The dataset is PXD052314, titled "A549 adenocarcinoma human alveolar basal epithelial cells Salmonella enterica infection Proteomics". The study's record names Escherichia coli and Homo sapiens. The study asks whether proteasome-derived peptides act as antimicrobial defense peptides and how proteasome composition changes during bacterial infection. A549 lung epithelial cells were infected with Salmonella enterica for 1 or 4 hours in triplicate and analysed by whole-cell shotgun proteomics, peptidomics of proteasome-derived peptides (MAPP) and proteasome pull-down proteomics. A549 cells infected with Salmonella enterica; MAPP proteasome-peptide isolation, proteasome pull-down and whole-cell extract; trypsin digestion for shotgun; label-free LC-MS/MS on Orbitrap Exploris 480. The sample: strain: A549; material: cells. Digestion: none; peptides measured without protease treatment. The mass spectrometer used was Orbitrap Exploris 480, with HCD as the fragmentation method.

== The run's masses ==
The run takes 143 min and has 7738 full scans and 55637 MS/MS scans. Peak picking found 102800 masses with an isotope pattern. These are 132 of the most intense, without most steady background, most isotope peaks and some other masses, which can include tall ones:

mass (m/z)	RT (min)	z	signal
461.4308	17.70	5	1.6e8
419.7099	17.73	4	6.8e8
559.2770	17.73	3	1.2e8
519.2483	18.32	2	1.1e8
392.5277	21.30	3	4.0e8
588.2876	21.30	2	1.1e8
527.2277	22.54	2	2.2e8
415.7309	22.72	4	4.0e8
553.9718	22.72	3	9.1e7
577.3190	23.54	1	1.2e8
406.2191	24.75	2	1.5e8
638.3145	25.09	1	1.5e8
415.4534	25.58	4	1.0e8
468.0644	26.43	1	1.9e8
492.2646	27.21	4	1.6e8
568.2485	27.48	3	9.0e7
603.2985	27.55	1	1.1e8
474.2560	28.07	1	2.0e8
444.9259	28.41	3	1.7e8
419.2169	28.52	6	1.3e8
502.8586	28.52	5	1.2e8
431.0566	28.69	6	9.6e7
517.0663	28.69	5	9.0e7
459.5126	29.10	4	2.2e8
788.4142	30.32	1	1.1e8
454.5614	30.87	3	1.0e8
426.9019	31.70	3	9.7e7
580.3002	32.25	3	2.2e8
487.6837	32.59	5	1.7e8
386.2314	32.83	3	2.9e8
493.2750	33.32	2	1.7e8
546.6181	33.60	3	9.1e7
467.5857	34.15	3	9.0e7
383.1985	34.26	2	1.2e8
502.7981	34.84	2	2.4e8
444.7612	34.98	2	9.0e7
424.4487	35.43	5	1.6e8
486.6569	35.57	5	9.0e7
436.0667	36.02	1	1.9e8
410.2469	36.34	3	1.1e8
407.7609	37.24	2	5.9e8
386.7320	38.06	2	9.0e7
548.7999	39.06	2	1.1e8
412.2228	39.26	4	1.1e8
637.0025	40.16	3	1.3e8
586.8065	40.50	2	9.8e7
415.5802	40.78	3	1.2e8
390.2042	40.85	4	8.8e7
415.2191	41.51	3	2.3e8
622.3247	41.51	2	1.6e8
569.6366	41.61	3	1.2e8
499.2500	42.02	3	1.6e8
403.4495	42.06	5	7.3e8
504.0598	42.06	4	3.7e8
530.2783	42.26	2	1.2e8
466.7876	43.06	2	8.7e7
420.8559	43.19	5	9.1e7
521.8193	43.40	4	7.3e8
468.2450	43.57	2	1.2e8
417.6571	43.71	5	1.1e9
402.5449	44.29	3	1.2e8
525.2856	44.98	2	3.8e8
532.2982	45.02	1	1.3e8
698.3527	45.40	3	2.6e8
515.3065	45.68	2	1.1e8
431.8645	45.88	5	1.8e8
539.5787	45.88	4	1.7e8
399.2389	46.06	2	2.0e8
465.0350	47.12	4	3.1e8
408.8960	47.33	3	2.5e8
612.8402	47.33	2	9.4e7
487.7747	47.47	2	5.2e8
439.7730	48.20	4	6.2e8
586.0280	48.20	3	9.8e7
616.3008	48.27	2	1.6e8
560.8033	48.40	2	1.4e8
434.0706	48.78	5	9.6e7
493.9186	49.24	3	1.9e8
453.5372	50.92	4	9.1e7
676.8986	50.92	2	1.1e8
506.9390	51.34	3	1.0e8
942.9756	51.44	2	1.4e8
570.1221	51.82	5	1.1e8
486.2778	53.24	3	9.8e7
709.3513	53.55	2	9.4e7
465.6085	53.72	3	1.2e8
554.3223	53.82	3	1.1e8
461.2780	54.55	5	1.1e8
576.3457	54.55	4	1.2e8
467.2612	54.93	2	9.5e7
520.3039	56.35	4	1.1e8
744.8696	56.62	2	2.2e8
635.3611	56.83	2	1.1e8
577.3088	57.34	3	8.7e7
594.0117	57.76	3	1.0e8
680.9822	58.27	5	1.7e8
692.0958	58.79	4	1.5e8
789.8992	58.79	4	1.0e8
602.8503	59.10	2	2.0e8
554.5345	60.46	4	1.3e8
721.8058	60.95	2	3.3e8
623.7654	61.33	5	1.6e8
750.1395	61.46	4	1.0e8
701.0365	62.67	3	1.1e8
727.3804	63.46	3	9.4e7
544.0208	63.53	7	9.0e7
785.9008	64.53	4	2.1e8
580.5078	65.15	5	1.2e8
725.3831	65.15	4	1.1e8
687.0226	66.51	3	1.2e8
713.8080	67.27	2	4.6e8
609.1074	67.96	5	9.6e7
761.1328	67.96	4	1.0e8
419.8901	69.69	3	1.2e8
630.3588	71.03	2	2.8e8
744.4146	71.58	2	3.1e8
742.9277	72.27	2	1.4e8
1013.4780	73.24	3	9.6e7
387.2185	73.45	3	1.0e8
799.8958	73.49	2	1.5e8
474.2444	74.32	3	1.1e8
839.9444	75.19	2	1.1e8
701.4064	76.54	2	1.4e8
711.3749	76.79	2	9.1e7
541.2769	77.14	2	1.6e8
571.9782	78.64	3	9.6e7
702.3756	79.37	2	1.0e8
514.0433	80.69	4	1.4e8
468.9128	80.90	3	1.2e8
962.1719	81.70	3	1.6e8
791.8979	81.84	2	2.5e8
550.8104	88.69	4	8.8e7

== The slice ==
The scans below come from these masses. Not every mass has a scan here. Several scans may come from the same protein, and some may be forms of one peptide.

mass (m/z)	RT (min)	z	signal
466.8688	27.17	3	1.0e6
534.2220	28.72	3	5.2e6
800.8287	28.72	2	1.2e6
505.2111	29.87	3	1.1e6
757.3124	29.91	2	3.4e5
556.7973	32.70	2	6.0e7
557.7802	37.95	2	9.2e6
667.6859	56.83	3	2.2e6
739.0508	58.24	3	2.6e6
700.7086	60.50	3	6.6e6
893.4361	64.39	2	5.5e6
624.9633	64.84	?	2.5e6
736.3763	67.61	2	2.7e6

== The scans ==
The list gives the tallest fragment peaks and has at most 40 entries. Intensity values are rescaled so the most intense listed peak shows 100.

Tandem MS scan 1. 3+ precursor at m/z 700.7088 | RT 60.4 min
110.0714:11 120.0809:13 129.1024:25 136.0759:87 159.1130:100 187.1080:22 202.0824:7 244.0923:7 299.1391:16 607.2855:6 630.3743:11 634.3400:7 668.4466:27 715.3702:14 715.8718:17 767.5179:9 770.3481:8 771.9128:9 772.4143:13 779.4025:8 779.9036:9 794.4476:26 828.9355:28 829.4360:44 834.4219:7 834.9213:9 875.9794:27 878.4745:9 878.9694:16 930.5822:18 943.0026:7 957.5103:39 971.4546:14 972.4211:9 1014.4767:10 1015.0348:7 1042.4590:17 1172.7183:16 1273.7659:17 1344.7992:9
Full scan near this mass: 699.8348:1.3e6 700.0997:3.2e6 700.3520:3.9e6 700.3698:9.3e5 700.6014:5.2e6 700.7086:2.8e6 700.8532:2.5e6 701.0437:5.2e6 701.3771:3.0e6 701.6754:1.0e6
Plausible peptides:
1. SVYYNEATGGKYVPRAILV, firm, 99%
Assignments: 159.1130 [a(2)]; 136.0759 [imm. Y]; 957.5103 [y(17)++]; 668.4466 [y(6)]; 875.9794 [y(16)++]; 794.4476 [y(15)++]; 187.1080 [b(2)]; 930.5822 [y(8)]; 1273.7659 [y(12)]; 1042.4590 [b(10)]; 1172.7183 [y(11)]; 767.5179 [y(7)]; 834.9213 [b(15)-H2O++ iso1]; 1344.7992 [y(13)]; 244.0923 [int(NE)]; 834.4219 [b(15)-H2O++]

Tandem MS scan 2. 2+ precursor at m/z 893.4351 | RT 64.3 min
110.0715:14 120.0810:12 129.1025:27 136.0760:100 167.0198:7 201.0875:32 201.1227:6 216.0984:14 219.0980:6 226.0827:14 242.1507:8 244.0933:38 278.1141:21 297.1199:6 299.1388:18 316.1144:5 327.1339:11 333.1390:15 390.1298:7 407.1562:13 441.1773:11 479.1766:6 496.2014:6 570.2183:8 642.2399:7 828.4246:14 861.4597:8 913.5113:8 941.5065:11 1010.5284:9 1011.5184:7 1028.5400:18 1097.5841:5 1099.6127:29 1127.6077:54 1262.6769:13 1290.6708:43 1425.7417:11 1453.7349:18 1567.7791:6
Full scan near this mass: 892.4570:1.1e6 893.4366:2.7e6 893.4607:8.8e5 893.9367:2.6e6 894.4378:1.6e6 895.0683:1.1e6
Plausible peptides:
1. SDLQLDRISVYYNEA, firm, 98%
Assignments: 136.0760 [imm. Y]; 1127.6077 [b(10)]; 1290.6708 [b(11)]; 244.0933 [int(NE)]; 201.0875 [y(2)-H2O]; 1099.6127 [a(10)]; 278.1141 [int(YN)]; 1028.5400 [b(9)]; 299.1388 [int(YY-CO)]; 1453.7349 [b(12)]; 333.1390 [y(3)]; 828.4246 [b(7)]; 216.0984 [int(NE-CO)]; 226.0827 [int(NE-H2O)]; 1262.6769 [a(11)]; 407.1562 [int(YNE)]; 941.5065 [b(8)]; 1425.7417 [a(12)]; 327.1339 [int(YY)]; 441.1773 [int(YYN)]; 1010.5284 [b(9)-H2O]; 570.2183 [int(YYNE)]; 242.1507 [int(LQ)]; 913.5113 [a(8)]; 1011.5184 [b(9)-NH3]; 642.2399 [y(5)-NH3]; 1567.7791 [b(13)]; 496.2014 [y(4)]; 201.1227 [int(IS)]; 219.0980 [y(2)]; 479.1766 [y(4)-NH3]; 316.1144 [y(3)-NH3]

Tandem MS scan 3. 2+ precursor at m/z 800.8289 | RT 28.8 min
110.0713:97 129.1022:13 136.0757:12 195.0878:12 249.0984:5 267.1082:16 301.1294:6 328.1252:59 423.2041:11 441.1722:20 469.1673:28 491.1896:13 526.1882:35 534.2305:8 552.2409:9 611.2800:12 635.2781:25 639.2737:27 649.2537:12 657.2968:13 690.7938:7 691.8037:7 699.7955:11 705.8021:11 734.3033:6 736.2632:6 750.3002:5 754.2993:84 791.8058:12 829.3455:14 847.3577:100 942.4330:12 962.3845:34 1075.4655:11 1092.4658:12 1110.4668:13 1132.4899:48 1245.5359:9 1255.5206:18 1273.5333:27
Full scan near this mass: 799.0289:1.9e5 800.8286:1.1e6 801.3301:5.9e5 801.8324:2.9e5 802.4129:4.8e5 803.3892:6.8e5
Plausible peptides:
1. SDEHGIDPTGTYHGD, firm, 99%
Assignments: 847.3577 [y(8)]; 110.0713 [imm. H]; 754.2993 [b(7)]; 328.1252 [y(3)]; 1132.4899 [y(11)]; 526.1882 [b(5)]; 962.3845 [y(9)]; 469.1673 [b(4)]; 639.2737 [b(6)]; 1273.5333 [b(12)]; 635.2781 [y(12)++]; 441.1722 [a(4)]; 1255.5206 [b(12)-H2O]; 267.1082 [int(EH)]; 829.3455 [y(8)-H2O]; 657.2968 [int(PTGTYH)]; 491.1896 [y(4)]; 1110.4668 [b(11)]; 195.0878 [int(HG)]; 136.0757 [imm. Y]; 611.2800 [a(6)]; 649.2537 [y(6)]; 1092.4658 [b(11)-H2O]; 699.7955 [y(13)++]; 1075.4655 [y(10)]; 705.8021 [b(13)++]; 1245.5359 [a(12)]; 690.7938 [y(13)-H2O++]; 734.3033 [b(14)++]; 301.1294 [int(YH)]; 750.3002 [y(7)]; 249.0984 [int(EH-H2O)]

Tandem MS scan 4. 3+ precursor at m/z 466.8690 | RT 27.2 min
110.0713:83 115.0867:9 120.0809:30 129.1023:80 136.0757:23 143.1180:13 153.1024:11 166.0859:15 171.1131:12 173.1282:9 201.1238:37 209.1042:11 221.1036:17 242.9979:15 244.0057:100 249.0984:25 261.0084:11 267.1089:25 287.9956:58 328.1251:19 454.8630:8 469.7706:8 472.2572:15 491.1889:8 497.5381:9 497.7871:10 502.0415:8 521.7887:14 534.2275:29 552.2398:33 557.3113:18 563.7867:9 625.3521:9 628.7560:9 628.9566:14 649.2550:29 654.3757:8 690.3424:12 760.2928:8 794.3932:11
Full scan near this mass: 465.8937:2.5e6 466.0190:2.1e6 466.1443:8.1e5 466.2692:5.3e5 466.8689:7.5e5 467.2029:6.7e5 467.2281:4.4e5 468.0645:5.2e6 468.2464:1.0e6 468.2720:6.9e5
Relative to scan 3, the neutral mass is about 202.06 Da lighter. The peaks in common include that scan's y(3), y(4) and y(6). Moved by the same mass: that scan's b(4) to 267.1089 (b(2) here), b(7) to 552.2398 (b(5) here).
Plausible peptides:
1. EHGIDPTGTYHGD, good, 90%
Assignments: 110.0713 [imm. H]; 552.2398 [b(5)]; 534.2275 [b(5)-H2O]; 649.2550 [y(6)]; 249.0984 [b(2)-H2O]; 267.1089 [b(2)]; 136.0757 [imm. Y]; 328.1251 [y(3)]; 491.1889 [y(4)]

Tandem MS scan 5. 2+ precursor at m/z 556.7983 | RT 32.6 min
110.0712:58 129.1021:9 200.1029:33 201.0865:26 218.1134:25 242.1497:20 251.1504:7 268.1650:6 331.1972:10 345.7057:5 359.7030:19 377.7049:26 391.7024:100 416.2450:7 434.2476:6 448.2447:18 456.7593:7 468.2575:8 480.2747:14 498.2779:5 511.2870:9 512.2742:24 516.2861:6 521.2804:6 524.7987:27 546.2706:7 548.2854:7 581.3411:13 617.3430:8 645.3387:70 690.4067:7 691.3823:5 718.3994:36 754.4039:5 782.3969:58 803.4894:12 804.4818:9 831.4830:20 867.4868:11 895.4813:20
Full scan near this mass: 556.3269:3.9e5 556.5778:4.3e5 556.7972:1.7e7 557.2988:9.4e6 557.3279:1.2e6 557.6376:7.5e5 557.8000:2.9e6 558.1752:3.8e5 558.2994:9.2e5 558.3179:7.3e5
Plausible peptides:
1. M(+15.99)REIVHIQA, tentative, 50%
2. M(+15.99)REIVHLQA, tentative, 50%
I/L variants: identical fragment masses.
Assignments for the first candidate: 391.7024 [b(6)++]; 645.3387 [b(5)]; 110.0712 [imm. H]; 782.3969 [b(6)]; 718.3994 [b(6)-CH4SO]; 200.1029 [y(2)-H2O]; 524.7987 [p-CH4SO++]; 201.0865 [y(2)-NH3]; 218.1134 [y(2)]; 512.2742 [b(8)++]; 831.4830 [b(7)-CH4SO]; 895.4813 [b(7)]; 242.1497 [int(IQ)]; 448.2447 [b(7)++]; 581.3411 [b(5)-CH4SO]; 867.4868 [a(7)]; 331.1972 [y(3)]; 468.2575 [y(4)]; 617.3430 [a(5)]; 548.2854 [p-NH3++]; 546.2706 [b(4)]; 251.1504 [int(HI)]; 754.4039 [a(6)]

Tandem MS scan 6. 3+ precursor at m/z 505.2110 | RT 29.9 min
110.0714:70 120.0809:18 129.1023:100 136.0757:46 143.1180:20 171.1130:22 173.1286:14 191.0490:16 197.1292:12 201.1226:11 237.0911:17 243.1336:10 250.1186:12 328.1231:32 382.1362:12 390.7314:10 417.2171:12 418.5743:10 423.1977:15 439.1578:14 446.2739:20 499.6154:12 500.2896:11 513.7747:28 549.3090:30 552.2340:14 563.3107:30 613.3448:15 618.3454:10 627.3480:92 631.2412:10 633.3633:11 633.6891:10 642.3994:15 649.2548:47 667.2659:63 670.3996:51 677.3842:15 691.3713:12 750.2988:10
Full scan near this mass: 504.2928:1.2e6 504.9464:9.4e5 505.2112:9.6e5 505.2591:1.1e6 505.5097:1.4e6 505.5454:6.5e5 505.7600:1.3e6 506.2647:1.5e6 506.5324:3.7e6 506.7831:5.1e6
Compared with scan 3, this peptide measures about 87.03 Da lighter. Shared peaks include that scan's y(3), y(6) and y(7). Shifted by that mass: that scan's b(4) to 382.1362 (b(3) here), b(5) to 439.1578 (b(4) here), b(6) to 552.2340 (b(5) here), b(7) to 667.2659 (b(6) here).
Plausible peptides:
1. DEHGIDPTGTYHGD, firm, 99%
Assignments: 110.0714 [imm. H]; 667.2659 [b(6)]; 649.2548 [y(6)]; 136.0757 [imm. Y]; 328.1231 [y(3)]; 237.0911 [y(4)-H2O++]; 423.1977 [int(HGID)]; 439.1578 [b(4)]; 552.2340 [b(5)]; 382.1362 [b(3)]; 750.2988 [y(7)]; 631.2412 [y(6)-H2O]

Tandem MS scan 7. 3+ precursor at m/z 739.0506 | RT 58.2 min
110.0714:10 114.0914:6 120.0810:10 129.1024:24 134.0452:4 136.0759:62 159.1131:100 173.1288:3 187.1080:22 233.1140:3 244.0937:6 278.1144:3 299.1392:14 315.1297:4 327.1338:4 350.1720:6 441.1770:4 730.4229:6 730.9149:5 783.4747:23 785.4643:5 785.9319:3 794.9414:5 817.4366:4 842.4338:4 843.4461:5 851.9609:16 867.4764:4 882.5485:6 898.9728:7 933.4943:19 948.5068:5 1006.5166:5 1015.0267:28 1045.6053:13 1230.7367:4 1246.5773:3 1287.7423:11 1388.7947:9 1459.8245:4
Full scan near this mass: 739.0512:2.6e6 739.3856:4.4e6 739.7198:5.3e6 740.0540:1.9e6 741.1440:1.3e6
Compared with scan 1, the neutral mass is about 115.03 Da heavier. The peaks in common include scan 1's b(2). Shifted by that mass: that scan's y(6) to 783.4747 (y(7) here), y(7) to 882.5485 (y(8) here), y(8) to 1045.6053 (y(9) here), y(11) to 1287.7423 (y(12) here), y(12) to 1388.7947 (y(13) here).
Plausible peptides:
1. SVYYNEATGGKYVPRAILVD, firm, 99%
Assignments: 159.1131 [a(2)]; 136.0759 [imm. Y]; 1015.0267 [y(18)++]; 783.4747 [y(7)]; 187.1080 [b(2)]; 933.4943 [y(17)++]; 851.9609 [y(16)++]; 299.1392 [int(YY-CO)]; 1045.6053 [y(9)]; 1287.7423 [y(12)]; 1388.7947 [y(13)]; 730.4229 [y(14)++]; 882.5485 [y(8)]; 244.0937 [int(NE)]; 350.1720 [b(3)]; 843.4461 [y(16)-NH3++]; 794.9414 [y(15)++]; 1006.5166 [y(18)-NH3++]; 1459.8245 [y(14)]; 327.1338 [int(YY)]; 441.1770 [int(YYN)]; 315.1297 [int(NEA)]; 134.0452 [y(1)]; 233.1140 [y(2)]; 785.9319 [y(15)-H2O++]; 278.1144 [int(YN)]

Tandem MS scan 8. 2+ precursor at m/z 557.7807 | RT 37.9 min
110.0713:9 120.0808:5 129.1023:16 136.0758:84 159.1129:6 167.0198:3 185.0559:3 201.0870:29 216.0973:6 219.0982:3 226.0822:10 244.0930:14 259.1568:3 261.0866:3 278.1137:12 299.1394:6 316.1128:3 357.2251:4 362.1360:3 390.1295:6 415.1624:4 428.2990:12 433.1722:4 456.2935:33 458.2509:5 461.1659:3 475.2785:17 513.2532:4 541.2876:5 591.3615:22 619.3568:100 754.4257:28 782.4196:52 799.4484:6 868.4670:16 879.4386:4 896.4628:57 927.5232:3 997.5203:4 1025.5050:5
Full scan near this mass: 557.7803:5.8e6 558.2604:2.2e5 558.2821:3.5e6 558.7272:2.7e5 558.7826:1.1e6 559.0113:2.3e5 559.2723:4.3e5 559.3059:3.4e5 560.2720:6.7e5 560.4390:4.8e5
Relative to scan 2, this peptide measures about 671.31 Da lighter. Shared peaks include that scan's y(2). Shifted by that mass: scan 2's b(9) to 357.2251 (b(3) here), b(10) to 456.2935 (b(4) here), b(11) to 619.3568 (b(5) here), b(12) to 782.4196 (b(6) here), b(13) to 896.4628 (b(7) here).
Plausible peptides:
1. RISVYYNEA, firm, 99%
Assignments: 619.3568 [b(5)]; 136.0758 [imm. Y]; 896.4628 [b(7)]; 782.4196 [b(6)]; 456.2935 [b(4)]; 201.0870 [y(2)-H2O]; 754.4257 [a(6)]; 591.3615 [a(5)]; 868.4670 [a(7)]; 244.0930 [int(NE)]; 428.2990 [a(4)]; 278.1137 [int(YN)]; 226.0822 [int(NE-H2O)]; 216.0973 [int(NE-CO)]; 1025.5050 [b(8)]; 879.4386 [b(7)-NH3]; 513.2532 [b(8)++]; 357.2251 [b(3)]; 316.1128 [y(3)-NH3]; 219.0982 [y(2)]

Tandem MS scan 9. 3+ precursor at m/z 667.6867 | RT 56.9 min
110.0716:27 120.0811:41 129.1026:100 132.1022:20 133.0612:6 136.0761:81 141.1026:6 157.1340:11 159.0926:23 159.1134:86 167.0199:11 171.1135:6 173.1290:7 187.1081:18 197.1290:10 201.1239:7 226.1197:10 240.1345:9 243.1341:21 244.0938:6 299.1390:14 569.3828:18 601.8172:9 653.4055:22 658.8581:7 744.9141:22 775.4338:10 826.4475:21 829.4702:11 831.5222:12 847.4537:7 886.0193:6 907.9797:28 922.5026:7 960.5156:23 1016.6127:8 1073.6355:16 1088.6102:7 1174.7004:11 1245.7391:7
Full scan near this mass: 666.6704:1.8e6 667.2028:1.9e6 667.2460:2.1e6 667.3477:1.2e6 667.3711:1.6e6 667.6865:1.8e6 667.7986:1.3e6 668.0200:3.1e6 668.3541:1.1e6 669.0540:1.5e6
Relative to scan 1, the neutral mass is about 99.07 Da lighter. The peaks in common include that scan's b(2). Shifted by that mass, divided by the ion's charge: scan 1's y(6) to 569.3828 (y(5) here), y(8) to 831.5222 (y(7) here), y(12) to 1174.7004 (y(11) here), y(13) to 1245.7391 (y(12) here), y(15)++ to 744.9141 (y(14)++ here).
Plausible peptides:
1. SVYYNEATGGKYVPRAIL, firm, 99%
Assignments: 159.1134 [a(2)]; 136.0761 [imm. Y]; 907.9797 [y(16)++]; 744.9141 [y(14)++]; 826.4475 [y(15)++]; 132.1022 [y(1)]; 187.1081 [b(2)]; 569.3828 [y(5)]; 831.5222 [y(7)]; 1174.7004 [y(11)]; 197.1290 [int(VP)]; 1245.7391 [y(12)]; 244.0938 [int(NE)]

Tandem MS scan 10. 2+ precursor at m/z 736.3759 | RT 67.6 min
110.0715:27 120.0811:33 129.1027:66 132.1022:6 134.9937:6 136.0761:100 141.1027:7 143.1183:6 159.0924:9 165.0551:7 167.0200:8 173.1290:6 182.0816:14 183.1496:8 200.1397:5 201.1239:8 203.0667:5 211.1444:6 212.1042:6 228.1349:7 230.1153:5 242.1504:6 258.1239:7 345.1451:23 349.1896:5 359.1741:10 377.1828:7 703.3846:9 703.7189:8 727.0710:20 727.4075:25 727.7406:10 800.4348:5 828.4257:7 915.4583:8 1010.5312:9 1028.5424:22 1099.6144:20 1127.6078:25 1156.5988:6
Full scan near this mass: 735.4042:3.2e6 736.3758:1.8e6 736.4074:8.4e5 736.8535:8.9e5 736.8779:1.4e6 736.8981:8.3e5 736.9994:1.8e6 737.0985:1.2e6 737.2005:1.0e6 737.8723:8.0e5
Compared with scan 2, this peptide measures about 314.12 Da lighter. The peaks in common include scan 2's b(7), b(9) and b(10). Shifted by that mass: that scan's y(4) to 182.0816 (y(1) here).
Plausible peptides:
1. SDLQLDRISVYY, firm, 99%
Assignments: 136.0761 [imm. Y]; 1127.6078 [b(10)]; 345.1451 [y(2)]; 1028.5424 [b(9)]; 1099.6144 [a(10)]; 182.0816 [y(1)]; 1010.5312 [b(9)-H2O]; 915.4583 [y(7)]; 828.4257 [b(7)]; 1156.5988 [y(9)]; 800.4348 [y(6)]; 203.0667 [b(2)]

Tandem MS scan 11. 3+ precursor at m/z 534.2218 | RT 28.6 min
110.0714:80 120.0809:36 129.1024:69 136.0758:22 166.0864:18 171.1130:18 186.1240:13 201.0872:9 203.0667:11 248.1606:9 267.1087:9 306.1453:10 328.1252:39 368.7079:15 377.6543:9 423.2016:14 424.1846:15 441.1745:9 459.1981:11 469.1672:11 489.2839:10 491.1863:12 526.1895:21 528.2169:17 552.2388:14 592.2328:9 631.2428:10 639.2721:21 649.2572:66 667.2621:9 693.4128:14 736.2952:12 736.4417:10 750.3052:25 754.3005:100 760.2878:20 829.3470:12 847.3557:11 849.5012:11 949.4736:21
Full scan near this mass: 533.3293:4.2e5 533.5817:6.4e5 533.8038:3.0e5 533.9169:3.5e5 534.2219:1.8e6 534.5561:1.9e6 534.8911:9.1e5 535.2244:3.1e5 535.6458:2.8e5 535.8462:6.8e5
The same neutral mass as scan 3, in a different charge state and at about the same time. Recurring here: scan 3's b(5), b(6), b(7), y(3), y(4), y(6), y(7) and y(8).
Plausible peptides:
1. SDEHGIDPTGTYHGD, firm, 99%
Assignments: 754.3005 [b(7)]; 110.0714 [imm. H]; 649.2572 [y(6)]; 328.1252 [y(3)]; 750.3052 [y(7)]; 136.0758 [imm. Y]; 639.2721 [b(6)]; 526.1895 [b(5)]; 171.1130 [int(GI)]; 528.2169 [p-H2O+++]; 424.1846 [y(8)++]; 423.2016 [int(HGID)]; 829.3470 [y(8)-H2O]; 491.1863 [y(4)]; 736.2952 [b(7)-H2O]; 847.3557 [y(8)]; 469.1672 [b(4)]; 203.0667 [b(2)]; 459.1981 [int(GTYH)]; 631.2428 [y(6)-H2O]; 267.1087 [int(EH)]; 377.6543 [b(7)++]; 441.1745 [a(4)]; 592.2328 [y(5)]

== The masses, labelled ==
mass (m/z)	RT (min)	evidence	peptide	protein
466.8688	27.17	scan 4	EHGIDPTGTYHGD	TUBB (or a close relative)
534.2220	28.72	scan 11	SDEHGIDPTGTYHGD	TUBB (or a close relative)
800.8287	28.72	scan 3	SDEHGIDPTGTYHGD	TUBB (or a close relative)
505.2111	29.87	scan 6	DEHGIDPTGTYHGD	TUBB (or a close relative)
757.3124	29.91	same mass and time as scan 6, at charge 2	DEHGIDPTGTYHGD	TUBB (or a close relative)
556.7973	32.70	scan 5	M(+15.99)REIVHIQA (I or L uncertain)	TUBB (or a close relative)
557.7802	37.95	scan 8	RISVYYNEA	TUBB (or a close relative)
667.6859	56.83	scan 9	SVYYNEATGGKYVPRAIL	TUBB
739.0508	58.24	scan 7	SVYYNEATGGKYVPRAILVD	TUBB
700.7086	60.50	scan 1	SVYYNEATGGKYVPRAILV	TUBB
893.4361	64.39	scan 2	SDLQLDRISVYYNEA	TUBB
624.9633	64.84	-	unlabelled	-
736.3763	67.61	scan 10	SDLQLDRISVYY	TUBB

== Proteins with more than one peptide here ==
- Scans 1, 2, 3, 4, 5, 6, 7, 8, 9, 10 and 11: 10 peptides of Tubulin beta chain (TUBB, P07437). These scans cover residues 1-9 and 25-67 of its 444 residues. 5 of the peptides could also come from a close relative.